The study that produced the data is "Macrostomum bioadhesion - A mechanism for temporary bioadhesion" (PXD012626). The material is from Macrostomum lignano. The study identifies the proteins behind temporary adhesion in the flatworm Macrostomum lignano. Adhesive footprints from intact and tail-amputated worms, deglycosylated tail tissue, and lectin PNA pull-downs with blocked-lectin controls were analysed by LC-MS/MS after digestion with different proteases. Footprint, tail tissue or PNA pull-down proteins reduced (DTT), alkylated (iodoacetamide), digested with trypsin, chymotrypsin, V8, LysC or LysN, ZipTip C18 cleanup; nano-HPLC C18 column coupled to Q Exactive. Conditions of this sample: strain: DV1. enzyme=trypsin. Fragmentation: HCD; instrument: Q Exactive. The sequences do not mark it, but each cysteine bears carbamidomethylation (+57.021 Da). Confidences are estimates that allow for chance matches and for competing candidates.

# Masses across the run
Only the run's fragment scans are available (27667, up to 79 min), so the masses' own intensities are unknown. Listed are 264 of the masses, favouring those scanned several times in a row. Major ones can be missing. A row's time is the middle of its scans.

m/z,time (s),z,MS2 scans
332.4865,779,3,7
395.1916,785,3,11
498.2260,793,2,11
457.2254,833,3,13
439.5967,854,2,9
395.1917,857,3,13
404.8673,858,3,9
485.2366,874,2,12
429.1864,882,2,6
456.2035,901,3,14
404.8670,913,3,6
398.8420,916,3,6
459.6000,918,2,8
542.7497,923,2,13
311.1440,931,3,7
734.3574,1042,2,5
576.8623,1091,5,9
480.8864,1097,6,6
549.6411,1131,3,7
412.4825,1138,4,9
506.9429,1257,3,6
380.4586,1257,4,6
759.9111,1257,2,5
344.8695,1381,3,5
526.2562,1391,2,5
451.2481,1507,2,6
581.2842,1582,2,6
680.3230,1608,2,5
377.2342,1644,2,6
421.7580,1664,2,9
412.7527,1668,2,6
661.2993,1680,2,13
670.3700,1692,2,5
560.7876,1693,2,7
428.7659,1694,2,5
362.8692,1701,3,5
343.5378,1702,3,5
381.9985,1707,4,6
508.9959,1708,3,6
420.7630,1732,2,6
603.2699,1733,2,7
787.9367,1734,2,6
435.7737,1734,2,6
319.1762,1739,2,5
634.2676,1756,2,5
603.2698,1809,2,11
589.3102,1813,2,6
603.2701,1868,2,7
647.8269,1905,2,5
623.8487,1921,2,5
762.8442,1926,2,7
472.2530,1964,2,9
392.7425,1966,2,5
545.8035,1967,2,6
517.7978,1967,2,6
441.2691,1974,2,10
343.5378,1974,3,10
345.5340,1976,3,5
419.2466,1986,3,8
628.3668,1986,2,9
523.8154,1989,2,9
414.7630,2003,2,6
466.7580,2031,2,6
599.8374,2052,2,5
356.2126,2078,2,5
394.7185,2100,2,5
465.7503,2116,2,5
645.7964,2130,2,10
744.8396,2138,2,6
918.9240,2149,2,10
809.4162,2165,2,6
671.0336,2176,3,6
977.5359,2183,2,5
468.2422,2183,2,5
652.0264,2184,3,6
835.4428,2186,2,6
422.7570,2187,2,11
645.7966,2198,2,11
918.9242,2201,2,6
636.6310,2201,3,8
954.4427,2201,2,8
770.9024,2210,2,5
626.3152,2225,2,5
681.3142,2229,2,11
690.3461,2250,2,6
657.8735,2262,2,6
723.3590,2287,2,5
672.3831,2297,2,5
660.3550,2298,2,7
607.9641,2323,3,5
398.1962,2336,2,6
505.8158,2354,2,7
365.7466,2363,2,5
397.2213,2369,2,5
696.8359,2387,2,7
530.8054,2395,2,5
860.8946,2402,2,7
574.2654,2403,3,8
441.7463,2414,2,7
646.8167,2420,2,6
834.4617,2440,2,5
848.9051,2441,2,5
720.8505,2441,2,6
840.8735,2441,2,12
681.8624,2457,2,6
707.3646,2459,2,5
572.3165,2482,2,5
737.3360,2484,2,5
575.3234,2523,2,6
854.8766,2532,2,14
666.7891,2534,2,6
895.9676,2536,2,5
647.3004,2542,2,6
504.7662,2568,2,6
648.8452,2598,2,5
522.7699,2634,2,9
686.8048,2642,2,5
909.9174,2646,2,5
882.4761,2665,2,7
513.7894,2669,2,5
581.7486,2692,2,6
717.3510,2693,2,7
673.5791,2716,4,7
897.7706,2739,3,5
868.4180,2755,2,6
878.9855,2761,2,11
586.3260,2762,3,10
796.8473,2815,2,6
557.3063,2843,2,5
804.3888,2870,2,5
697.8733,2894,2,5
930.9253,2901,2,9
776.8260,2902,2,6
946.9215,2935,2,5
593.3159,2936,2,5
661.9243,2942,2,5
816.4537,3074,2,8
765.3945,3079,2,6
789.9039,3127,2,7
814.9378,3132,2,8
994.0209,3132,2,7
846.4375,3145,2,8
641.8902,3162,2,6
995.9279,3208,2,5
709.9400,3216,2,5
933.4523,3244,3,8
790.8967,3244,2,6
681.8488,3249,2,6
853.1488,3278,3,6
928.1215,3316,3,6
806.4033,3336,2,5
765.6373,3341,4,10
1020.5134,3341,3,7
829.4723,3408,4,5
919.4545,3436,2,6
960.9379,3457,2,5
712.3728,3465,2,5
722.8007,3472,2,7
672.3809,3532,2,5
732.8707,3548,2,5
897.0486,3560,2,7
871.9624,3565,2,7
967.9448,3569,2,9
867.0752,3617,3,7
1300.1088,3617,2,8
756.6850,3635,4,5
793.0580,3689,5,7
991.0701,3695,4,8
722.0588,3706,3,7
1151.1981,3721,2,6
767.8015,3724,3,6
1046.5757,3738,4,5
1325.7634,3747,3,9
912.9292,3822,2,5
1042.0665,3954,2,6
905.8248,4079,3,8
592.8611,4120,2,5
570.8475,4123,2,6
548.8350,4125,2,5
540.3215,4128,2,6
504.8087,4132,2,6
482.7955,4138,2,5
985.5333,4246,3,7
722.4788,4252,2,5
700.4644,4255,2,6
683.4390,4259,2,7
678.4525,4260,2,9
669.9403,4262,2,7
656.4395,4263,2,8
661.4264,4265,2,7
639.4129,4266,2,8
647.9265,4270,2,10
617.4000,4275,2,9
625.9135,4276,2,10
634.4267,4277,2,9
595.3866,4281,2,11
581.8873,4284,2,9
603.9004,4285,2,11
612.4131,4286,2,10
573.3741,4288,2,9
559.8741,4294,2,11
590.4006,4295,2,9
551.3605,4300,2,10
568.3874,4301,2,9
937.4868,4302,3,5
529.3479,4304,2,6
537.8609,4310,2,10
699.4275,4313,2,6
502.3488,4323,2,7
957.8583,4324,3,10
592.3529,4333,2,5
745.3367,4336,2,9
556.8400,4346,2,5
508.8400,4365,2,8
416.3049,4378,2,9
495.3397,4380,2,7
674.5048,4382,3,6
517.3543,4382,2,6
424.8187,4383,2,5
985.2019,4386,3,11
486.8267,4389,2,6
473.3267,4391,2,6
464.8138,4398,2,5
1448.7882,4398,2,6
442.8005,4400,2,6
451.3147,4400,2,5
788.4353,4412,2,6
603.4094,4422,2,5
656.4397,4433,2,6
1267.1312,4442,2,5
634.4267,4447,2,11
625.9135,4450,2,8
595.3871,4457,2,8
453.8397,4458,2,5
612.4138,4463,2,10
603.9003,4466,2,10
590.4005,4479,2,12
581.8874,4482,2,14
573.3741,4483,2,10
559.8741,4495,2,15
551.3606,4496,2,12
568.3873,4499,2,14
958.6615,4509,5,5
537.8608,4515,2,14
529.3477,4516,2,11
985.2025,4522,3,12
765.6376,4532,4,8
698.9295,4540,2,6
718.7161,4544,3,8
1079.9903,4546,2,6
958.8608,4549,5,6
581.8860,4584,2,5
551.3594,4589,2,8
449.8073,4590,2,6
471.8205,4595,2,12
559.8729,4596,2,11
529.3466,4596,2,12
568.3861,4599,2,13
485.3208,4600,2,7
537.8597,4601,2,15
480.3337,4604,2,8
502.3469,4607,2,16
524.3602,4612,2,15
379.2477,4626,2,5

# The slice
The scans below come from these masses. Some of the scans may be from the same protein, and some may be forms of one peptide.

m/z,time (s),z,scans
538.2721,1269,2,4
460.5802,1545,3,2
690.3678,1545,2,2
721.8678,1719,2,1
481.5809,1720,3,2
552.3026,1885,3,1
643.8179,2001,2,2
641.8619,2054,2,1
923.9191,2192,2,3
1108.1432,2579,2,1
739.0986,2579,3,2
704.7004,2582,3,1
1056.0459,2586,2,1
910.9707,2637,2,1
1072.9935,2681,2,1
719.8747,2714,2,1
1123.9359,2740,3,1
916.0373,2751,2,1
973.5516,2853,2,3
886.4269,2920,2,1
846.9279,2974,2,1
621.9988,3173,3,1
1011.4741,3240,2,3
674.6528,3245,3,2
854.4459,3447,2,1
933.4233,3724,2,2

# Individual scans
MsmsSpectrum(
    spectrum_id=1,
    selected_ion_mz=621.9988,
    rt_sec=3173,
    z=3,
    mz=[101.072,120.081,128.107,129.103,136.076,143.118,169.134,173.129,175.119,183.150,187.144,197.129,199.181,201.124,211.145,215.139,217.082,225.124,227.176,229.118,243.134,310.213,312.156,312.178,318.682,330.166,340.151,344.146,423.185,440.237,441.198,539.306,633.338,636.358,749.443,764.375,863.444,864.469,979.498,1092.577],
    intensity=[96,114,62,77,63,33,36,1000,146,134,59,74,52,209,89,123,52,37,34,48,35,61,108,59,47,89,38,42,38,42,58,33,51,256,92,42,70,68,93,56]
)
Fragment matches:
y_1: 175.12
y_2: 312.18
y_3: 440.24
y_4: 539.31
y_5: 636.36
y_5++: 318.68
y_6: 749.44
y_7: 864.47
y_8: 979.50
y_9: 1092.58
b_2: 201.12
b_3: 330.17
b_3-H2O: 312.16
a_2: 173.13
internal PV-CO: 169.13
internal LP-CO: 183.15
internal TL-CO: 187.14
internal PV: 197.13
internal LL-CO: 199.18
internal LP: 211.15
internal TL: 215.14
internal DT: 217.08
internal EL-H2O: 225.12
internal LL: 227.18
internal VE: 229.12
internal EL: 243.13
internal LPV: 310.21
internal LDD: 344.15
internal DDLP: 441.20
imm Q: 101.07
Candidates, best first:
1. TVELDTLLDDLPVQHR (99%)
Protein: Gelsolin (A0A1I8GIF7)

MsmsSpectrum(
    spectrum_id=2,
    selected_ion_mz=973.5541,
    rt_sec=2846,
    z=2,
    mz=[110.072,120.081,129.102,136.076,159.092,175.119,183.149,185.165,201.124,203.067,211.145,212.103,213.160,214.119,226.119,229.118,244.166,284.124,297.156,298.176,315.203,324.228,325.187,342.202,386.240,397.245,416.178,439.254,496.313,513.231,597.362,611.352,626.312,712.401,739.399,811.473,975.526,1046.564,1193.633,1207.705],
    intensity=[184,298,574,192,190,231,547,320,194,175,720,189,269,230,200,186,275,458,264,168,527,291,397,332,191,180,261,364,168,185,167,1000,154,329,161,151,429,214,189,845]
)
Fragment matches:
y_3: 315.20
y_4: 386.24
y_6: 611.35
y_7: 712.40
y_8: 811.47
y_12: 1207.71
b_2: 203.07
b_4: 416.18
b_5: 513.23
b_6: 626.31
b_7: 739.40
y_1-H2O: 129.10
y_2-NH3: 201.12
y_3-NH3: 298.18
b_3-H2O: 284.12
internal PQA: 297.16
internal PLL: 324.23
internal NPL: 325.19
internal PVTV: 397.25
internal PVTVV: 496.31
internal PVTVVT: 597.36
Candidates, best first:
1. DSVNPLLPVTVVTPQAPAK (99%)
Protein: Gelsolin (A0A1I8GIF7)

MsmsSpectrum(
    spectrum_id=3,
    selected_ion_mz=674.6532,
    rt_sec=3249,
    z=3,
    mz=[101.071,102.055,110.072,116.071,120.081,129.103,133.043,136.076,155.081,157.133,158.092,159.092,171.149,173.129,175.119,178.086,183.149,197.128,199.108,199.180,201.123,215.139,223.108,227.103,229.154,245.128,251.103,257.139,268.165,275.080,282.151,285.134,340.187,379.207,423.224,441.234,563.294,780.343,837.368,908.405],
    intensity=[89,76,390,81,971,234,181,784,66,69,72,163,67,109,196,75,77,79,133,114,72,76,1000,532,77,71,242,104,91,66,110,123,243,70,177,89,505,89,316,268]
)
Fragment matches:
y_1: 175.12
y_3: 379.21
y_5: 563.29
y_5++: 282.15
y_7: 780.34
y_8: 837.37
y_9: 908.41
b_2: 251.10
y_1-NH3: 158.09
a_2: 223.11
internal IT-H2O: 197.13
internal PE-CO: 199.11
internal IT: 215.14
internal PE: 227.10
internal FP: 245.13
internal GGC: 275.08
internal PEI: 340.19
internal PEIT: 441.23
imm E: 102.06
imm F: 120.08
imm C(cam): 133.04
imm Y: 136.08
Candidates, best first:
1. SYFPEITYLAGGCPSGFR (90%)
Protein: Gelsolin (A0A1I8GIF7)

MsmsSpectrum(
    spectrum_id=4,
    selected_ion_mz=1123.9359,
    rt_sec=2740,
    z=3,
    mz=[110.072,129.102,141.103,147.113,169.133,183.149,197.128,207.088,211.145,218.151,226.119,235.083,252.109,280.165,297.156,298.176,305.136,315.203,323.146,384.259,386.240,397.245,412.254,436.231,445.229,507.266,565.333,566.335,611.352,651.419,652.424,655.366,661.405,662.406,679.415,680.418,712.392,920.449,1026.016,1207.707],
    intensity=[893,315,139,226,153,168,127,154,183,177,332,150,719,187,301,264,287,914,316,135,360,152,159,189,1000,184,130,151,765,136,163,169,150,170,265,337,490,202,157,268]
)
Against scan 2, the neutral mass is about 1423.69 Da heavier. The peaks in common include scan 2's y_3, y_4, y_6 and y_12.
Fragment matches:
y_1: 147.11
y_2: 218.15
y_3: 315.20
y_4: 386.24
y_6: 611.35
y_12: 1207.71
b_2: 252.11
b_3: 323.15
b_4: 436.23
b_5: 507.27
b_16++: 920.45
y_1-H2O: 129.10
y_3-NH3: 298.18
b_2-NH3: 235.08
b_3-H2O: 305.14
internal PV-CO: 169.13
internal PL-CO: 183.15
internal PV: 197.13
internal PL: 211.15
internal PQ: 226.12
internal PQA: 297.16
internal PVTV: 397.25
imm H: 110.07
Candidates, best first:
1. HNALAYAHNYLRDSVNPLLPVTVVTPQAPAK (90%)
Protein: Gelsolin (A0A1I8GIF7)

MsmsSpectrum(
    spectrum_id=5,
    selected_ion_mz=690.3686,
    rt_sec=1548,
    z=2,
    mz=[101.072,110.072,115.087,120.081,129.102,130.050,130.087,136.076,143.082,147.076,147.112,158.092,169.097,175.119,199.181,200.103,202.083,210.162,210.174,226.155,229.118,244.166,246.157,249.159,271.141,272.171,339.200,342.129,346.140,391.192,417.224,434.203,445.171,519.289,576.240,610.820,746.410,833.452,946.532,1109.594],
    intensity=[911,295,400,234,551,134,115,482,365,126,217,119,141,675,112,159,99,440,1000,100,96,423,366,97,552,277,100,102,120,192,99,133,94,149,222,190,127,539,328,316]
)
Fragment matches:
y_1: 175.12
y_3: 391.19
y_4: 519.29
y_6: 746.41
y_7: 833.45
y_7++: 417.22
y_8: 946.53
y_9: 1109.59
b_2: 143.08
b_3: 271.14
b_4: 434.20
y_1-NH3: 158.09
y_10-NH3++: 610.82
a_2: 115.09
internal AQ: 200.10
internal SN: 202.08
imm Q: 101.07
imm Y: 136.08
Candidates, best first:
1. AAQYLSNLKSER (99%)
Protein: Gelsolin (A0A1I8GIF7)

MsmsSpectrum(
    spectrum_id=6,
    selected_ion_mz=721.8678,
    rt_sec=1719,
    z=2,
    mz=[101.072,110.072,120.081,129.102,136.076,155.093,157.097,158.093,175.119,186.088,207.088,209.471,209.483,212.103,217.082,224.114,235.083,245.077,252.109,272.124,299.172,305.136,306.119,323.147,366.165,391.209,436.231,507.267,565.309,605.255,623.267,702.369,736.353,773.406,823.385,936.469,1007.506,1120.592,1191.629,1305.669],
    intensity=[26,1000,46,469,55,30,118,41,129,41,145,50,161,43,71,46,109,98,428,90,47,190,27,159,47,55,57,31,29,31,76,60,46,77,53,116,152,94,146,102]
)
Compared with scan 4, this peptide measures about 1927.06 Da lighter. Recurring here: scan 4's b_2, b_3, b_4 and b_5.
Fragment matches:
y_1: 175.12
y_4: 565.31
y_5: 702.37
y_6: 773.41
y_7: 936.47
y_8: 1007.51
y_9: 1120.59
y_10: 1191.63
y_11: 1305.67
b_2: 252.11
b_3: 323.15
b_4: 436.23
b_5: 507.27
y_1-NH3: 158.09
b_2-NH3: 235.08
b_3-H2O: 305.14
b_3-NH3: 306.12
a_2: 224.11
internal NA: 186.09
internal NAL: 299.17
imm H: 110.07
imm Y: 136.08
Candidates, best first:
1. HNALAYAHNYLR (99%)
Protein: Gelsolin (A0A1I8GIF7)

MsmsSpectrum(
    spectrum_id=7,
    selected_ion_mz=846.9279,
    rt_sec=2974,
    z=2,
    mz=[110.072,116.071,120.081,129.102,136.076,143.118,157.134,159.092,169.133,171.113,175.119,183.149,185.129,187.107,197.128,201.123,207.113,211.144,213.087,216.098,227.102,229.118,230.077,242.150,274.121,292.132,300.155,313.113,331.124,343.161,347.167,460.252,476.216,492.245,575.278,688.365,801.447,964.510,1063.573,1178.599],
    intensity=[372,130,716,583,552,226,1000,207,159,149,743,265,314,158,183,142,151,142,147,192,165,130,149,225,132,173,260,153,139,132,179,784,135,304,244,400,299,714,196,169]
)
Fragment matches:
y_1: 175.12
y_3: 347.17
y_4: 460.25
y_5: 575.28
y_6: 688.37
y_7: 801.45
y_8: 964.51
y_9: 1063.57
y_10: 1178.60
b_2: 185.13
b_3: 300.16
a_2: 157.13
internal LG-CO: 143.12
internal LG: 171.11
internal LD-CO: 201.12
internal NT: 216.10
internal LD: 229.12
internal DN: 230.08
internal DNT-H2O: 313.11
internal DNT: 331.12
internal LDN: 343.16
imm Y: 136.08
Candidates, best first:
1. ALDNTDVYILDLGDR (99%)
Protein: Gelsolin (A0A1I8GIF7)

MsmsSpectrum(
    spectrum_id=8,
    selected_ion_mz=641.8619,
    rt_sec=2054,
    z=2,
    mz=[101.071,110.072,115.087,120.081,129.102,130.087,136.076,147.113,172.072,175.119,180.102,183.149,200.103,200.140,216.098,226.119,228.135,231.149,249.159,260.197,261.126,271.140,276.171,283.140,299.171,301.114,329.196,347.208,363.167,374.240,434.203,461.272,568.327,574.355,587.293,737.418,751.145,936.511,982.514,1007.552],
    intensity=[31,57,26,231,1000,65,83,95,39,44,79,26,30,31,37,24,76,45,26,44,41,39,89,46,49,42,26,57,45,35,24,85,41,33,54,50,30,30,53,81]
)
Fragment matches:
y_1: 147.11
y_2: 260.20
y_3: 374.24
y_4: 461.27
y_5: 574.36
y_6: 737.42
y_8: 936.51
y_9: 1007.55
y_10++: 568.33
b_2: 276.17
b_3: 347.21
y_1-H2O: 129.10
y_1-NH3: 130.09
b_3-H2O: 329.20
internal AAQ: 271.14
internal AQY: 363.17
internal AAQY: 434.20
imm Q: 101.07
imm F: 120.08
imm Y: 136.08
Candidates, best first:
1. FKAAQYLSNLK (99%)
Protein: Gelsolin (A0A1I8GIF7)

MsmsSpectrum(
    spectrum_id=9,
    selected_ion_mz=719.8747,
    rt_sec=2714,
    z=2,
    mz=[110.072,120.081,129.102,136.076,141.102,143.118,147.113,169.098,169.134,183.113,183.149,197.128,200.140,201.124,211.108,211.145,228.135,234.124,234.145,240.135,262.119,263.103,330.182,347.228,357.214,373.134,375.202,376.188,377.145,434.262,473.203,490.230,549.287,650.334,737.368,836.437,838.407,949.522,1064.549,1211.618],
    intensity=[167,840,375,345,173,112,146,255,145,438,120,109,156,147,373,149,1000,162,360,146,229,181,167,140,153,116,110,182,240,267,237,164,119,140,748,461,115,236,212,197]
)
Fragment matches:
y_1: 147.11
y_2: 234.15
y_3: 347.23
y_4: 434.26
y_5: 549.29
y_6: 650.33
y_7: 737.37
y_8: 836.44
y_9: 949.52
y_10: 1064.55
y_11: 1211.62
b_2: 228.14
b_3: 375.20
b_4: 490.23
y_1-H2O: 129.10
b_2-NH3: 211.11
b_4-NH3: 473.20
a_2: 200.14
internal SL-H2O: 183.11
internal SL: 201.12
internal NF-CO: 234.12
internal NF: 262.12
internal FD: 263.10
internal FDL: 376.19
internal NFD: 377.15
imm F: 120.08
Candidates, best first:
1. LNFDLVSTDSLSK (99%)
Protein: Gelsolin (A0A1I8GIF7)

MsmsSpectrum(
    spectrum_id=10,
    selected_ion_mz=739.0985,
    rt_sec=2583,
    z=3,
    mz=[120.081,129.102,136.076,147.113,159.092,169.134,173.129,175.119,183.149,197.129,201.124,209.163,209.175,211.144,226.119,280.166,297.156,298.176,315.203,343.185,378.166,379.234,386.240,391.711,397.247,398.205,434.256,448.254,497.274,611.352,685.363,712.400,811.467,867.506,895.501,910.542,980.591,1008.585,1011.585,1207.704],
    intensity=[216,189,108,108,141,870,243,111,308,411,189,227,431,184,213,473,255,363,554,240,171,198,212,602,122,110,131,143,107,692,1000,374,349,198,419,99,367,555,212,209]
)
Compared with scan 2, the neutral mass is about 269.18 Da heavier. Recurring here: scan 2's y_3, y_4, y_6, y_7, y_8 and y_12. Shifted by that mass: scan 2's b_4 to 685.36 (b_6 here), b_6 to 895.50 (b_8 here), b_7 to 1008.59 (b_9 here).
Fragment matches:
y_1: 147.11
y_3: 315.20
y_4: 386.24
y_6: 611.35
y_7: 712.40
y_8: 811.47
y_9: 910.54
y_10: 1011.59
y_12: 1207.70
b_6: 685.36
b_6++: 343.19
b_7++: 391.71
b_8: 895.50
b_8++: 448.25
b_9: 1008.59
y_1-H2O: 129.10
y_2-NH3: 201.12
y_3-NH3: 298.18
y_5-NH3: 497.27
a_8: 867.51
a_9: 980.59
internal PV-CO: 169.13
internal PL-CO: 183.15
internal PV: 197.13
internal PL: 211.14
internal PQ: 226.12
internal PQA: 297.16
internal PVTV: 397.25
internal SVNP: 398.21
Candidates, best first:
1. LRDSVNPLLPVTVVTPQAPAK (99%)
Protein: Gelsolin (A0A1I8GIF7)

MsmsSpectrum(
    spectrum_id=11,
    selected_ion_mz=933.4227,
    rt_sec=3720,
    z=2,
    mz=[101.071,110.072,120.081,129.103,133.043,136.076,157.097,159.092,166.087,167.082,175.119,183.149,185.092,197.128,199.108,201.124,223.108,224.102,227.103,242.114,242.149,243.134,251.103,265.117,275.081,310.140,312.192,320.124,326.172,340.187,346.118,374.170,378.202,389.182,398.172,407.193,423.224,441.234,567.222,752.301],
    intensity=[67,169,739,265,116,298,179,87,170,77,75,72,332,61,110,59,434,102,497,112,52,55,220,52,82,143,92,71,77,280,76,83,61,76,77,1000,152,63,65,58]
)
Against scan 3, the neutral mass is about 156.11 Da lighter. Shared peaks include scan 3's b_2. Shifted by that mass: that scan's y_5 to 407.19 (y_4 here), y_9 to 752.30 (y_8 here).
Fragment matches:
y_1: 166.09
y_2: 223.11
y_3: 310.14
y_4: 407.19
y_5: 567.22
y_8: 752.30
b_2: 251.10
b_3: 398.17
y_4-H2O: 389.18
internal PS-CO: 157.10
internal PS-H2O: 167.08
internal PS: 185.09
internal PE-CO: 199.11
internal PSG-H2O: 224.10
internal PE: 227.10
internal PSG: 242.11
internal LAG: 242.15
internal EI: 243.13
internal TY: 265.12
internal GGC: 275.08
internal PEI: 340.19
internal AGGC: 346.12
internal FPE: 374.17
internal ITY: 378.20
internal PEIT: 441.23
imm F: 120.08
imm C(cam): 133.04
imm Y: 136.08
Candidates, best first:
1. SYFPEITYLAGGCPSGF (99%)
Protein: Gelsolin (A0A1I8GIF7)

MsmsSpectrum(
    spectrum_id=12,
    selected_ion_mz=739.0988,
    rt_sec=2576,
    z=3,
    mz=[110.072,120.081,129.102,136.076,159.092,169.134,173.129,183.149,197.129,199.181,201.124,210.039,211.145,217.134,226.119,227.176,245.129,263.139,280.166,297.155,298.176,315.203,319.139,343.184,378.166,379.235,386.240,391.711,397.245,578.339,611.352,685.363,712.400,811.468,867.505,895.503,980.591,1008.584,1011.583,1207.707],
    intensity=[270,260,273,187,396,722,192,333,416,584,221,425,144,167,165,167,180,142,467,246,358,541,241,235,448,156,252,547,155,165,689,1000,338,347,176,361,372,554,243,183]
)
The same precursor as scan 10 and at about the same time. Shared peaks include that scan's b_9, y_3, y_4, y_6, y_7, y_8, y_10 and y_12.
Fragment matches:
y_3: 315.20
y_4: 386.24
y_6: 611.35
y_7: 712.40
y_8: 811.47
y_10: 1011.58
y_12: 1207.71
b_6: 685.36
b_6++: 343.18
b_7++: 391.71
b_8: 895.50
b_9: 1008.58
y_1-H2O: 129.10
y_2-NH3: 201.12
y_3-NH3: 298.18
a_8: 867.51
a_9: 980.59
internal PV-CO: 169.13
internal PL-CO: 183.15
internal PV: 197.13
internal LL-CO: 199.18
internal PL: 211.15
internal PQ: 226.12
internal LL: 227.18
internal PQA: 297.16
internal PVTV: 397.25
Candidates, best first:
1. LRDSVNPLLPVTVVTPQAPAK (99%)
Protein: Gelsolin (A0A1I8GIF7)

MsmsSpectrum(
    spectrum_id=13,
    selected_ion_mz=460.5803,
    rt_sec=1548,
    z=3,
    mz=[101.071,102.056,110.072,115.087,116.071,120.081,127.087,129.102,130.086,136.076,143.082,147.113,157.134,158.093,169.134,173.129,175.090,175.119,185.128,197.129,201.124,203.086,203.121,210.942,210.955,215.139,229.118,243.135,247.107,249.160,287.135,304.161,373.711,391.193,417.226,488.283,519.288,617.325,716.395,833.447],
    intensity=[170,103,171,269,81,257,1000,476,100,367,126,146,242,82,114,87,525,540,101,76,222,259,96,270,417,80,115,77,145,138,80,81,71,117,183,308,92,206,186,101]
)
The same neutral mass as scan 5, at another charge and at about the same time. Recurring here: that scan's b_2, y_1, y_3, y_4, y_7 and y_7++.
Fragment matches:
y_1: 175.12
y_2: 304.16
y_3: 391.19
y_4: 519.29
y_6++: 373.71
y_7: 833.45
y_7++: 417.23
b_2: 143.08
y_1-NH3: 158.09
y_2-NH3: 287.14
a_2: 115.09
imm Q: 101.07
imm E: 102.06
imm Y: 136.08
Candidates, best first:
1. AAQYLSNLKSER (99%)
Protein: Gelsolin (A0A1I8GIF7)

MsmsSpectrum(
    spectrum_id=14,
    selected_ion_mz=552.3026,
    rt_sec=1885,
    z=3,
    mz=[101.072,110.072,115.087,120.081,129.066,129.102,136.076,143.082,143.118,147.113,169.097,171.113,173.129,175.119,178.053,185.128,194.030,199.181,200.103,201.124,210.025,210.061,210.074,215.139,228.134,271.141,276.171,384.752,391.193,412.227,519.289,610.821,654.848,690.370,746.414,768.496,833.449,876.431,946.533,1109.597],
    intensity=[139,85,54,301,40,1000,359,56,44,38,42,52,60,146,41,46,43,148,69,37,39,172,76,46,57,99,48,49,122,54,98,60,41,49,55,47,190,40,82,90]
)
Against scan 5, the neutral mass is about 275.16 Da heavier. Shared peaks include that scan's y_1, y_3, y_4, y_6, y_7, y_8 and y_9.
Fragment matches:
y_1: 175.12
y_3: 391.19
y_4: 519.29
y_6: 746.41
y_7: 833.45
y_8: 946.53
y_9: 1109.60
y_11++: 654.85
y_12++: 690.37
b_2: 276.17
y_10-NH3++: 610.82
internal AAQ: 271.14
imm Q: 101.07
imm F: 120.08
imm Y: 136.08
Candidates, best first:
1. FKAAQYLSNLKSER (99%)
Protein: Gelsolin (A0A1I8GIF7)

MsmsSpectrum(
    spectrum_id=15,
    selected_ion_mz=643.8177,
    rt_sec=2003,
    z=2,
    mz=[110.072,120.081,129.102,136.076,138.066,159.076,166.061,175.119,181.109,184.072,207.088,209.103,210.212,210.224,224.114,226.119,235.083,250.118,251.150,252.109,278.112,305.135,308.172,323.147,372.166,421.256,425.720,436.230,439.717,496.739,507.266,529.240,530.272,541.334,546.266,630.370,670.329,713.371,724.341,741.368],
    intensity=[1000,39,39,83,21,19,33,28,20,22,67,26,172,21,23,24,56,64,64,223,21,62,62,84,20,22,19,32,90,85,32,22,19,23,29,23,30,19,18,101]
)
Compared with scan 6, the neutral mass is about 156.10 Da lighter. Recurring here: scan 6's b_2, b_3, b_4 and b_5. Shifted by that mass: that scan's y_5 to 546.27 (y_4 here).
Fragment matches:
y_4: 546.27
b_2: 252.11
b_3: 323.15
b_4: 436.23
b_5: 507.27
b_6: 670.33
b_7: 741.37
b_8++: 439.72
b_9++: 496.74
y_4-NH3: 529.24
b_2-NH3: 235.08
b_3-H2O: 305.14
b_7-NH3: 724.34
a_2: 224.11
a_7: 713.37
internal AH-CO: 181.11
internal AH: 209.10
internal NY-CO: 250.12
internal NY: 278.11
internal YAH: 372.17
imm H: 110.07
imm Y: 136.08
Candidates, best first:
1. HNALAYAHNYL (99%)
Protein: Gelsolin (A0A1I8GIF7)

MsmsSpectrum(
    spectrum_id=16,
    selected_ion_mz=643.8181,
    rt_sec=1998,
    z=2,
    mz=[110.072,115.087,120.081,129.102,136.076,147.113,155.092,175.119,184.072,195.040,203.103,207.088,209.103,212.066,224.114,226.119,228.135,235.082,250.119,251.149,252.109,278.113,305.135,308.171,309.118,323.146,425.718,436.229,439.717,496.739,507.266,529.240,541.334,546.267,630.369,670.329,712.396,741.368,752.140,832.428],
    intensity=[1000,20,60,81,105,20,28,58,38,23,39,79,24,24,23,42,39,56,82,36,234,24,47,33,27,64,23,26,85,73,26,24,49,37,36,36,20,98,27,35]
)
Same precursor as scan 15 and at about the same time. Recurring here: scan 15's b_3, b_4, b_5, b_6, b_7, b_8++, b_9++ and y_4.
Fragment matches:
y_4: 546.27
b_2: 252.11
b_3: 323.15
b_4: 436.23
b_5: 507.27
b_6: 670.33
b_7: 741.37
b_8++: 439.72
b_9++: 496.74
y_4-NH3: 529.24
b_2-NH3: 235.08
b_3-H2O: 305.14
a_2: 224.11
internal AH: 209.10
internal NY-CO: 250.12
internal NY: 278.11
imm H: 110.07
imm Y: 136.08
Candidates, best first:
1. HNALAYAHNYL (99%)
Protein: Gelsolin (A0A1I8GIF7)

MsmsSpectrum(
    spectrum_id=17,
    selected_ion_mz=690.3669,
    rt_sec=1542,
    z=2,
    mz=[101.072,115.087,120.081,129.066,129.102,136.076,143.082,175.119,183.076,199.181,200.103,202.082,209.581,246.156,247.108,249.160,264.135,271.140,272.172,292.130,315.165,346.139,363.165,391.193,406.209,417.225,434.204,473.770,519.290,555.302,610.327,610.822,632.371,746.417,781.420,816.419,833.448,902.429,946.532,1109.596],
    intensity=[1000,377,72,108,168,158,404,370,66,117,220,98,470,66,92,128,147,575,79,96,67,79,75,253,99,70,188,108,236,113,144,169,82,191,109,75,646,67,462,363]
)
Same neutral mass as scan 13, at another charge and at about the same time. The peaks in common include scan 13's b_2, y_1, y_3, y_4, y_7 and y_7++.
Fragment matches:
y_1: 175.12
y_3: 391.19
y_4: 519.29
y_5: 632.37
y_6: 746.42
y_7: 833.45
y_7++: 417.23
y_8: 946.53
y_8++: 473.77
y_9: 1109.60
y_9++: 555.30
b_2: 143.08
b_3: 271.14
b_4: 434.20
y_7-NH3: 816.42
y_10-H2O++: 610.33
y_10-NH3++: 610.82
a_2: 115.09
a_4: 406.21
internal AQ: 200.10
internal SN: 202.08
internal QY-CO: 264.14
internal QY: 292.13
internal LSN: 315.17
internal AQY: 363.17
imm Q: 101.07
imm Y: 136.08
Candidates, best first:
1. AAQYLSNLKSER (99%)
Protein: Gelsolin (A0A1I8GIF7)

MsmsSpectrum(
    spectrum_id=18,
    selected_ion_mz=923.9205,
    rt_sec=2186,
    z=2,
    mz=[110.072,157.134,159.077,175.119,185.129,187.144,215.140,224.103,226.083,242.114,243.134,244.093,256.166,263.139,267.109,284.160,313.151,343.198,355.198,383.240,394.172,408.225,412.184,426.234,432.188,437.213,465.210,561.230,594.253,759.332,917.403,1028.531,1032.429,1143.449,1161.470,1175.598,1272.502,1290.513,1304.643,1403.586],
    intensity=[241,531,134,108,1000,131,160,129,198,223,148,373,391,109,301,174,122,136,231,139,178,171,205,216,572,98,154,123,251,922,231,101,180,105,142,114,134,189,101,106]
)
Fragment matches:
y_3: 432.19
y_4: 561.23
y_6: 759.33
y_8: 917.40
y_9: 1032.43
y_10: 1161.47
y_11: 1290.51
y_12: 1403.59
b_2: 185.13
b_3: 256.17
b_4: 343.20
y_11-H2O: 1272.50
b_5-H2O: 426.23
a_2: 157.13
internal AS: 159.08
internal TL-CO: 187.14
internal TL: 215.14
internal LE: 243.13
internal EH: 267.11
internal PTEH: 465.21
internal PTEHE: 594.25
imm H: 110.07
Candidates, best first:
1. LAASTLEEDGTPTEHEF (99%)
Protein: Gelsolin (A0A1I8GIF7)

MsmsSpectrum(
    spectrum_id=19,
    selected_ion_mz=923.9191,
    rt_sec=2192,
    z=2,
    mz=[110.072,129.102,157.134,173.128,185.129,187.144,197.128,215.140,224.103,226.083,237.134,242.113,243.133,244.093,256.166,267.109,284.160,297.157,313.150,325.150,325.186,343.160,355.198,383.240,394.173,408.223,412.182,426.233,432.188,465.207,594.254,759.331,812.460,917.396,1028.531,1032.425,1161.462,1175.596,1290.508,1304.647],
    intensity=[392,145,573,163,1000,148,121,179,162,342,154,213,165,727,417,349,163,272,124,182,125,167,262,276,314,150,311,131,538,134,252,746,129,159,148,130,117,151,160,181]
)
The same precursor as scan 18 and at about the same time. The peaks in common include scan 18's b_2, b_3, y_3, y_6, y_8, y_9, y_10 and y_11.
Fragment matches:
y_3: 432.19
y_6: 759.33
y_8: 917.40
y_9: 1032.43
y_10: 1161.46
y_11: 1290.51
b_2: 185.13
b_3: 256.17
b_4-H2O: 325.19
b_5-H2O: 426.23
a_2: 157.13
internal TL-CO: 187.14
internal TL-H2O: 197.13
internal TL: 215.14
internal LE: 243.13
internal EH: 267.11
internal PTEH: 465.21
internal PTEHE: 594.25
imm H: 110.07
Candidates, best first:
1. LAASTLEEDGTPTEHEF (99%)
Protein: Gelsolin (A0A1I8GIF7)

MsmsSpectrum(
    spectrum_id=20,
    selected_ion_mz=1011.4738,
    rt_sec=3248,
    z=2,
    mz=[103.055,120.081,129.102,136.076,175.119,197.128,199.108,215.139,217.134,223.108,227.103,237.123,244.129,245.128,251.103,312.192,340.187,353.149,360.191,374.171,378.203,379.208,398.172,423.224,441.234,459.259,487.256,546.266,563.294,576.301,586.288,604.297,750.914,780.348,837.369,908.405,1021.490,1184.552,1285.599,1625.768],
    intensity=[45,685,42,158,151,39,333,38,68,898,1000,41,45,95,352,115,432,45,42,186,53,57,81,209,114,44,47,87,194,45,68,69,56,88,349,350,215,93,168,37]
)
The same neutral mass as scan 3, at another charge and at about the same time. Shared peaks include scan 3's b_2, y_1, y_3, y_5, y_7, y_8 and y_9.
Fragment matches:
y_1: 175.12
y_3: 379.21
y_5: 563.29
y_7: 780.35
y_8: 837.37
y_9: 908.41
y_10: 1021.49
y_11: 1184.55
y_12: 1285.60
b_2: 251.10
b_3: 398.17
y_5-NH3: 546.27
a_2: 223.11
internal IT-H2O: 197.13
internal PE-CO: 199.11
internal IT: 215.14
internal FP-CO: 217.13
internal PE: 227.10
internal FP: 245.13
internal PEI: 340.19
internal ITY-H2O: 360.19
internal FPE: 374.17
internal ITY: 378.20
internal PEIT: 441.23
internal FPEI: 487.26
internal PEITY: 604.30
imm F: 120.08
imm Y: 136.08
Candidates, best first:
1. SYFPEITYLAGGCPSGFR (99%)
Protein: Gelsolin (A0A1I8GIF7)

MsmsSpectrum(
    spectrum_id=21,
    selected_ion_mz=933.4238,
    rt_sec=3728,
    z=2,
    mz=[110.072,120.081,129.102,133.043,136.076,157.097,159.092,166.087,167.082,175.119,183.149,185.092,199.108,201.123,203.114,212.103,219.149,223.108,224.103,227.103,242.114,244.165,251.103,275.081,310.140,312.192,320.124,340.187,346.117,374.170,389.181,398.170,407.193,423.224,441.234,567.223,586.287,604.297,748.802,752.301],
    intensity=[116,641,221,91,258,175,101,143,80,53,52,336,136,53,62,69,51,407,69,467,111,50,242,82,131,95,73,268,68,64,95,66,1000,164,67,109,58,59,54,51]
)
The same precursor as scan 11 and at about the same time. Recurring here: that scan's b_2, b_3, y_1, y_2, y_3, y_4, y_5 and y_8.
Fragment matches:
y_1: 166.09
y_2: 223.11
y_3: 310.14
y_4: 407.19
y_5: 567.22
y_8: 752.30
b_2: 251.10
b_3: 398.17
y_4-H2O: 389.18
internal PS-CO: 157.10
internal PS-H2O: 167.08
internal PS: 185.09
internal PE-CO: 199.11
internal PSG-H2O: 224.10
internal PE: 227.10
internal PSG: 242.11
internal GGC: 275.08
internal PEI: 340.19
internal AGGC: 346.12
internal FPE: 374.17
internal PEIT: 441.23
internal PEITY: 604.30
imm F: 120.08
imm C(cam): 133.04
imm Y: 136.08
Candidates, best first:
1. SYFPEITYLAGGCPSGF (99%)
Protein: Gelsolin (A0A1I8GIF7)

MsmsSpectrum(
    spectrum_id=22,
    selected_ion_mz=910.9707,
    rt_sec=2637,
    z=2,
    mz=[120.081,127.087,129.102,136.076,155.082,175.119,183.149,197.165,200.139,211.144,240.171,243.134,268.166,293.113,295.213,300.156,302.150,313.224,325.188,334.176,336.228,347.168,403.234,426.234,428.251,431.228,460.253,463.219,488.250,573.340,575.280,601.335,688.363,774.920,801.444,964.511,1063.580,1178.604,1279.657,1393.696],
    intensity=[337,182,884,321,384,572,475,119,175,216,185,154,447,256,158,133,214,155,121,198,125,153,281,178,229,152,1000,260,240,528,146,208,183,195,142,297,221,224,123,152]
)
Relative to scan 7, this peptide measures about 128.09 Da heavier. The peaks in common include that scan's y_3, y_4, y_5, y_6, y_7, y_8, y_9 and y_10. Moved by the same mass: that scan's b_3 to 428.25 (b_4 here).
Fragment matches:
y_1: 175.12
y_3: 347.17
y_4: 460.25
y_5: 575.28
y_6: 688.36
y_7: 801.44
y_8: 964.51
y_9: 1063.58
y_10: 1178.60
y_11: 1279.66
y_12: 1393.70
b_2: 200.14
b_3: 313.22
b_4: 428.25
b_3-H2O: 295.21
internal ALD: 300.16
imm Y: 136.08
Candidates, best first:
1. KALDNTDVYILDLGDR (99%)
Protein: Gelsolin (A0A1I8GIF7)

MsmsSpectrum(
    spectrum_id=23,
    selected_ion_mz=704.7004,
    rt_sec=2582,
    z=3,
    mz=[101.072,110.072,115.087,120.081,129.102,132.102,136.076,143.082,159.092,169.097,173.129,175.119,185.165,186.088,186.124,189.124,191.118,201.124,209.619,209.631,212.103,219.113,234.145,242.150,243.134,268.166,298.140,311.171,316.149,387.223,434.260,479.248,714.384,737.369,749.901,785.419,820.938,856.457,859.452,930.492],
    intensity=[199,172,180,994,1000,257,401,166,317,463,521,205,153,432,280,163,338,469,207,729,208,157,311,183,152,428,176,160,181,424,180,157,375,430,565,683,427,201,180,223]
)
Fragment matches:
y_2: 234.15
y_4: 434.26
y_7: 737.37
b_2: 201.12
b_3: 316.15
y_1-H2O: 129.10
b_3-H2O: 298.14
a_2: 173.13
imm F: 120.08
Candidates, best first:
1. LSDATGKLNFDLVSTDSLSK with an M+1 precursor (85%)
Protein: Gelsolin (A0A1I8GIF7)

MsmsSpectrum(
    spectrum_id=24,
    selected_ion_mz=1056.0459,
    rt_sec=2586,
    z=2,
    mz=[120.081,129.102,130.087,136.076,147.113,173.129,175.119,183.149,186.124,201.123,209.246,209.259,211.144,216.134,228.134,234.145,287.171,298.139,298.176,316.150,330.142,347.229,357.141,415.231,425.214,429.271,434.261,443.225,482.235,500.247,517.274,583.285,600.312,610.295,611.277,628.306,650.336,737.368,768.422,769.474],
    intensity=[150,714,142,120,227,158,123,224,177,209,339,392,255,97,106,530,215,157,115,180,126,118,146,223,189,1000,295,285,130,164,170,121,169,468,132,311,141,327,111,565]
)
Relative to scan 9, this peptide measures about 672.34 Da heavier. Shared peaks include scan 9's y_1, y_2, y_3, y_4, y_6 and y_7.
Fragment matches:
y_1: 147.11
y_2: 234.15
y_3: 347.23
y_4: 434.26
y_6: 650.34
y_7: 737.37
b_2: 201.12
b_3: 316.15
y_1-H2O: 129.10
y_1-NH3: 130.09
y_2-H2O: 216.13
b_3-H2O: 298.14
b_8-H2O: 768.42
a_2: 173.13
internal TGK: 287.17
imm F: 120.08
Candidates, best first:
1. LSDATGKLNFDLVSTDSLSK (90%)
Protein: Gelsolin (A0A1I8GIF7)

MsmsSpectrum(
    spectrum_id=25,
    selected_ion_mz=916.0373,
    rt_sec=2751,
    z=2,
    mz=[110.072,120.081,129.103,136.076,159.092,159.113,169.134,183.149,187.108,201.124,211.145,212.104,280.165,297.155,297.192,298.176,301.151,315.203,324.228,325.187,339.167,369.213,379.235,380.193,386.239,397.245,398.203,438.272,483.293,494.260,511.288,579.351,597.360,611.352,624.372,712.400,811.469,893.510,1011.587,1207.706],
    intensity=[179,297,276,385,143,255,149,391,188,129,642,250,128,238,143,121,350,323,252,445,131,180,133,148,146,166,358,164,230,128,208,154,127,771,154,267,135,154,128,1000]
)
Against scan 2, the neutral mass is about 115.03 Da lighter. Recurring here: that scan's y_3, y_4, y_6, y_7, y_8 and y_12. Moved by the same mass: that scan's b_4 to 301.15 (b_3 here), b_5 to 398.20 (b_4 here), b_6 to 511.29 (b_5 here), b_7 to 624.37 (b_6 here).
Fragment matches:
y_3: 315.20
y_4: 386.24
y_6: 611.35
y_7: 712.40
y_8: 811.47
y_10: 1011.59
y_12: 1207.71
b_2: 187.11
b_3: 301.15
b_4: 398.20
b_5: 511.29
b_6: 624.37
y_1-H2O: 129.10
y_2-NH3: 201.12
y_3-H2O: 297.19
y_3-NH3: 298.18
y_4-NH3: 369.21
y_9-NH3: 893.51
b_4-H2O: 380.19
b_5-NH3: 494.26
a_2: 159.11
a_5: 483.29
internal PL-CO: 183.15
internal PL: 211.15
internal NP: 212.10
internal PQA: 297.16
internal PLL: 324.23
internal NPL: 325.19
internal PVTV: 397.25
internal NPLL: 438.27
internal PVTVVT: 597.36
Candidates, best first:
1. SVNPLLPVTVVTPQAPAK (99%)
Protein: Gelsolin (A0A1I8GIF7)

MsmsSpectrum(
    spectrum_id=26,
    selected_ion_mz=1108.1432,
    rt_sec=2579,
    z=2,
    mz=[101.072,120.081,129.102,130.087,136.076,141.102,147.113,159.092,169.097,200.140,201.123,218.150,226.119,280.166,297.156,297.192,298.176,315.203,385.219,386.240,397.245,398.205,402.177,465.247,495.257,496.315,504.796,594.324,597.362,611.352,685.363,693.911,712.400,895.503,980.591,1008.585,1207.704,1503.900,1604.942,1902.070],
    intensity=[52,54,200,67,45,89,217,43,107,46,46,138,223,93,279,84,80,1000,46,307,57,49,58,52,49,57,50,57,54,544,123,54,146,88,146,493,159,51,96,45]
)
Same neutral mass as scan 10, in a different charge state and at about the same time. The peaks in common include scan 10's b_8, b_9, y_1, y_3, y_4, y_6, y_7 and y_12.
Fragment matches:
y_1: 147.11
y_2: 218.15
y_3: 315.20
y_4: 386.24
y_6: 611.35
y_7: 712.40
y_12: 1207.70
b_3: 385.22
b_6: 685.36
b_8: 895.50
b_9: 1008.59
b_14: 1503.90
b_15: 1604.94
y_1-H2O: 129.10
y_1-NH3: 130.09
y_2-H2O: 200.14
y_2-NH3: 201.12
y_3-H2O: 297.19
y_3-NH3: 298.18
y_6-NH3: 594.32
b_13-H2O++: 693.91
a_9: 980.59
internal AP-CO: 141.10
internal AP: 169.10
internal PQ: 226.12
internal PQA: 297.16
internal PVTV: 397.25
internal SVNP: 398.21
internal PQAPA: 465.25
internal PVTVV: 496.32
internal PVTVVT: 597.36
imm Q: 101.07
Candidates, best first:
1. LRDSVNPLLPVTVVTPQAPAK (99%)
Protein: Gelsolin (A0A1I8GIF7)

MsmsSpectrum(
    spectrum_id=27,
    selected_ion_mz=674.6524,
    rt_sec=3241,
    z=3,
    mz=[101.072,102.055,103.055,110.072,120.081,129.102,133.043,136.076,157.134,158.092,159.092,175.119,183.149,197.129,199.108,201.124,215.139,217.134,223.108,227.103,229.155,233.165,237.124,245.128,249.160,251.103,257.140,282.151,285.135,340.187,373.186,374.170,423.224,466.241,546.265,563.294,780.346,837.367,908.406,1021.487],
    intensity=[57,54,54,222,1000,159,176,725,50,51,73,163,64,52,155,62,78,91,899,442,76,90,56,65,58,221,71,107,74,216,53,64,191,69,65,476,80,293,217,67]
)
Same neutral mass as scan 20, in a different charge state and at about the same time. Recurring here: that scan's b_2, y_1, y_5, y_7, y_8, y_9 and y_10.
Fragment matches:
y_1: 175.12
y_4: 466.24
y_5: 563.29
y_5++: 282.15
y_7: 780.35
y_8: 837.37
y_9: 908.41
y_10: 1021.49
b_2: 251.10
y_1-NH3: 158.09
y_5-NH3: 546.27
a_2: 223.11
internal IT-H2O: 197.13
internal PE-CO: 199.11
internal IT: 215.14
internal FP-CO: 217.13
internal PE: 227.10
internal FP: 245.13
internal PEI: 340.19
internal FPE: 374.17
imm E: 102.06
imm F: 120.08
imm C(cam): 133.04
imm Y: 136.08
Candidates, best first:
1. SYFPEITYLAGGCPSGFR (90%)
Protein: Gelsolin (A0A1I8GIF7)

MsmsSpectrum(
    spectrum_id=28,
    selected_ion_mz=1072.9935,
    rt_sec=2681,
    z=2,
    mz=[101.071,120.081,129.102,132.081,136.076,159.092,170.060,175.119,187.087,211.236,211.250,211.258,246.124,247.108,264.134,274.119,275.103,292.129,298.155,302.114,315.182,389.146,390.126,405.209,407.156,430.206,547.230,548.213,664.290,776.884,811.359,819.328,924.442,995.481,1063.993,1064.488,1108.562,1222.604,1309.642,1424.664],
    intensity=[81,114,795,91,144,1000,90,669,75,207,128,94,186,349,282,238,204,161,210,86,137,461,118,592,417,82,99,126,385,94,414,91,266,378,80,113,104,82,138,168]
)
Fragment matches:
y_1: 175.12
y_3: 405.21
y_6: 664.29
y_7: 811.36
y_8: 924.44
y_9: 995.48
y_10: 1108.56
y_11: 1222.60
y_12: 1309.64
y_13: 1424.66
y_14++: 776.88
b_2: 292.13
b_3: 407.16
b_2-H2O: 274.12
b_2-NH3: 275.10
b_3-H2O: 389.15
b_3-NH3: 390.13
b_6-NH3: 819.33
a_1: 101.07
a_2: 264.13
precursor-H2O++: 1063.99
precursor-NH3++: 1064.49
internal DW: 302.11
internal WK: 315.18
internal DWK: 430.21
imm F: 120.08
imm Y: 136.08
imm W: 159.09
Candidates, best first:
1. QYDWKDSNLALFGSDTER (99%)
Protein: Gelsolin (A0A1I8GIF7)

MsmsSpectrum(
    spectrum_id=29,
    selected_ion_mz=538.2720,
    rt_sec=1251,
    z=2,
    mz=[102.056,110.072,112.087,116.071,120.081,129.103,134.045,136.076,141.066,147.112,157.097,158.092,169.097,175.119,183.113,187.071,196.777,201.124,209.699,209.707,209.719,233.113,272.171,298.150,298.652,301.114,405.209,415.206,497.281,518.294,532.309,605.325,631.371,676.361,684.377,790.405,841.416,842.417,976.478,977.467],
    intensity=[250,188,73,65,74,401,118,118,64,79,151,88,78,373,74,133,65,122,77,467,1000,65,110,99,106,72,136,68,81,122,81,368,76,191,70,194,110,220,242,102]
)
Fragment matches:
y_1: 175.12
y_3: 405.21
y_4: 518.29
y_5: 605.33
y_6: 676.36
y_7: 790.41
y_9: 976.48
b_2: 157.10
y_1-NH3: 158.09
a_2: 129.10
internal GEN: 301.11
imm E: 102.06
imm R-NH3: 112.09
Candidates, best first:
1. VGENASLTER (99%)
Protein: Gelsolin (A0A1I8GIF7)

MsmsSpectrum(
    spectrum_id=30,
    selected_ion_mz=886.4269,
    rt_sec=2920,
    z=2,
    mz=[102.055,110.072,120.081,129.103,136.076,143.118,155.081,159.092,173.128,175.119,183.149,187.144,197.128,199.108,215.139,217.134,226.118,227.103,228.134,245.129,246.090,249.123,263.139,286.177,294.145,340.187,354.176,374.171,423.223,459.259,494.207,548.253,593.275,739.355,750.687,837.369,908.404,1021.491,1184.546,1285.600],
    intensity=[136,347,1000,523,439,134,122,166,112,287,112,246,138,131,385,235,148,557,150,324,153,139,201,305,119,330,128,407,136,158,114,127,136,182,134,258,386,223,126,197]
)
Compared with scan 20, the neutral mass is about 250.09 Da lighter. The peaks in common include scan 20's y_1, y_8, y_9, y_10, y_11 and y_12.
Fragment matches:
y_1: 175.12
y_8: 837.37
y_9: 908.40
y_10: 1021.49
y_11: 1184.55
y_12: 1285.60
b_2: 245.13
b_3: 374.17
a_2: 217.13
internal IT-CO: 187.14
internal IT-H2O: 197.13
internal PE-CO: 199.11
internal IT: 215.14
internal PE: 227.10
internal PEI: 340.19
imm E: 102.06
imm F: 120.08
imm Y: 136.08
Candidates, best first:
1. FPEITYLAGGCPSGFR (99%)
Protein: Gelsolin (A0A1I8GIF7)

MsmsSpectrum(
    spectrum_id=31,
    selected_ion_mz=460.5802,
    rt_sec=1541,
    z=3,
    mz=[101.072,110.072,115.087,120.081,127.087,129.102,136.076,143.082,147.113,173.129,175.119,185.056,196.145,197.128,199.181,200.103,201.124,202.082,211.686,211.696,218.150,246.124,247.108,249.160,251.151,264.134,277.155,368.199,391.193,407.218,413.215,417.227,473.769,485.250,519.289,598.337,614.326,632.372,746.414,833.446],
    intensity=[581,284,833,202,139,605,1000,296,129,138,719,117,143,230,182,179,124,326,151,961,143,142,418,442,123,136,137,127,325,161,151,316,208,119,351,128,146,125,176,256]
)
Same precursor as scan 13 and at about the same time. Recurring here: scan 13's b_2, y_1, y_3, y_4, y_7 and y_7++.
Fragment matches:
y_1: 175.12
y_3: 391.19
y_4: 519.29
y_5: 632.37
y_6: 746.41
y_7: 833.45
y_7++: 417.23
y_8++: 473.77
b_2: 143.08
a_2: 115.09
internal LS-CO: 173.13
internal AQ: 200.10
internal LS: 201.12
internal SN: 202.08
internal YL-CO: 249.16
internal YL: 277.16
imm Q: 101.07
imm Y: 136.08
Candidates, best first:
1. AAQYLSNLKSER (99%)
Protein: Gelsolin (A0A1I8GIF7)

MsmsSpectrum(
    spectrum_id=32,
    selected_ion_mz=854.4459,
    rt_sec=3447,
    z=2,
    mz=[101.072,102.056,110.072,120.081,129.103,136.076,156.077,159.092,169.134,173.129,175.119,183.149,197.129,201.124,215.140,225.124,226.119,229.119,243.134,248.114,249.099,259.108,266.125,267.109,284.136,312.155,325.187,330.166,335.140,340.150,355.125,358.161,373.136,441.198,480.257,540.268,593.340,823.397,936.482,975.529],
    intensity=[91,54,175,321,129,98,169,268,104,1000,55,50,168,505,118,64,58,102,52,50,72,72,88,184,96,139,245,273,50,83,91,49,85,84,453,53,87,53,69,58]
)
Compared with scan 1, the neutral mass is about 156.10 Da lighter. The peaks in common include that scan's b_2 and b_3. Shifted by that mass: that scan's y_2 to 156.08 (y_1 here), y_3 to 284.14 (y_2 here), y_5 to 480.26 (y_4 here), y_6 to 593.34 (y_5 here), y_8 to 823.40 (y_7 here).
Fragment matches:
y_1: 156.08
y_2: 284.14
y_4: 480.26
y_5: 593.34
y_7: 823.40
y_8: 936.48
b_2: 201.12
b_3: 330.17
y_2-H2O: 266.13
y_2-NH3: 267.11
b_3-H2O: 312.16
b_5-H2O: 540.27
a_2: 173.13
internal PV-CO: 169.13
internal PV: 197.13
internal TL: 215.14
internal EL-H2O: 225.12
internal VE: 229.12
internal EL: 243.13
internal PVQ: 325.19
internal ELD-H2O: 340.15
internal ELD: 358.16
internal DDLP: 441.20
imm Q: 101.07
imm E: 102.06
imm H: 110.07
Candidates, best first:
1. TVELDTLLDDLPVQH (99%)
Protein: Gelsolin (A0A1I8GIF7)

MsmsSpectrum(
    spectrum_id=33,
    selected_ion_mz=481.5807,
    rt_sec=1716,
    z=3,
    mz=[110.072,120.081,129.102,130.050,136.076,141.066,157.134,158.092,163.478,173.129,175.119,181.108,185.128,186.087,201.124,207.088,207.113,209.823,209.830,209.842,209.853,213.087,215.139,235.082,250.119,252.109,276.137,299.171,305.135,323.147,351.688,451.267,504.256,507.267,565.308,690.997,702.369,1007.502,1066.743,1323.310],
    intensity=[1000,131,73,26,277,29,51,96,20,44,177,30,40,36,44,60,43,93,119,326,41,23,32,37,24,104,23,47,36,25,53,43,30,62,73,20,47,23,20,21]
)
The same neutral mass as scan 6, at another charge and at about the same time. The peaks in common include that scan's b_2, b_3, b_5, y_1, y_4, y_5 and y_8.
Fragment matches:
y_1: 175.12
y_3: 451.27
y_4: 565.31
y_5: 702.37
y_5++: 351.69
y_8: 1007.50
y_8++: 504.26
b_2: 252.11
b_3: 323.15
b_5: 507.27
y_1-NH3: 158.09
b_2-NH3: 235.08
b_3-H2O: 305.14
internal AL-CO: 157.13
internal AL: 185.13
internal NA: 186.09
internal NAL: 299.17
imm H: 110.07
imm Y: 136.08
Candidates, best first:
1. HNALAYAHNYLR (99%)
Protein: Gelsolin (A0A1I8GIF7)

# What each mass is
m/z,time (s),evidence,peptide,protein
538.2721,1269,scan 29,VGENASLTER,Gelsolin (A0A1I8GIF7)
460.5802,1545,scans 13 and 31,AAQYLSNLKSER,Gelsolin (A0A1I8GIF7)
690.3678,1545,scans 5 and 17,AAQYLSNLKSER,Gelsolin (A0A1I8GIF7)
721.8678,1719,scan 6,HNALAYAHNYLR,Gelsolin (A0A1I8GIF7)
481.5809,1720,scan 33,HNALAYAHNYLR,Gelsolin (A0A1I8GIF7)
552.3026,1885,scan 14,FKAAQYLSNLKSER,Gelsolin (A0A1I8GIF7)
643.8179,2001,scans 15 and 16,HNALAYAHNYL,Gelsolin (A0A1I8GIF7)
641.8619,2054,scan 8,FKAAQYLSNLK,Gelsolin (A0A1I8GIF7)
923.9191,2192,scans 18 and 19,LAASTLEEDGTPTEHEF,Gelsolin (A0A1I8GIF7)
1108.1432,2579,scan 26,LRDSVNPLLPVTVVTPQAPAK,Gelsolin (A0A1I8GIF7)
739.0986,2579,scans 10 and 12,LRDSVNPLLPVTVVTPQAPAK,Gelsolin (A0A1I8GIF7)
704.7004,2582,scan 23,LSDATGKLNFDLVSTDSLSK with an M+1 precursor,Gelsolin (A0A1I8GIF7)
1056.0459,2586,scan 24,LSDATGKLNFDLVSTDSLSK,Gelsolin (A0A1I8GIF7)
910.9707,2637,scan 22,KALDNTDVYILDLGDR,Gelsolin (A0A1I8GIF7)
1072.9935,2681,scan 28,QYDWKDSNLALFGSDTER,Gelsolin (A0A1I8GIF7)
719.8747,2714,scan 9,LNFDLVSTDSLSK,Gelsolin (A0A1I8GIF7)
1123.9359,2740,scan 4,HNALAYAHNYLRDSVNPLLPVTVVTPQAPAK,Gelsolin (A0A1I8GIF7)
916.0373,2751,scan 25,SVNPLLPVTVVTPQAPAK,Gelsolin (A0A1I8GIF7)
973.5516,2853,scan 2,DSVNPLLPVTVVTPQAPAK,Gelsolin (A0A1I8GIF7)
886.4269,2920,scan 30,FPEITYLAGGCPSGFR,Gelsolin (A0A1I8GIF7)
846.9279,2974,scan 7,ALDNTDVYILDLGDR,Gelsolin (A0A1I8GIF7)
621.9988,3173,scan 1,TVELDTLLDDLPVQHR,Gelsolin (A0A1I8GIF7)
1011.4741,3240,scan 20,SYFPEITYLAGGCPSGFR,Gelsolin (A0A1I8GIF7)
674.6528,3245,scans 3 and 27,SYFPEITYLAGGCPSGFR,Gelsolin (A0A1I8GIF7)
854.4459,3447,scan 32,TVELDTLLDDLPVQH,Gelsolin (A0A1I8GIF7)
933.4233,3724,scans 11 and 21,SYFPEITYLAGGCPSGF,Gelsolin (A0A1I8GIF7)

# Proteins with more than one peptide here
- Scans 1, 2, 3, 4, 5, 6, 7, 8, 9, 10, 11, 12, 13, 14, 15, 16, 17, 18, 19, 20, 21, 22, 23, 24, 25, 26, 27, 28, 29, 30, 31, 32 and 33: 21 peptides of Gelsolin (A0A1I8GIF7). These scans cover residues 6-23, 110-125, 137-154, 185-200, 215-228, 232-248, 276-295 and 316-356 of its 365 residues.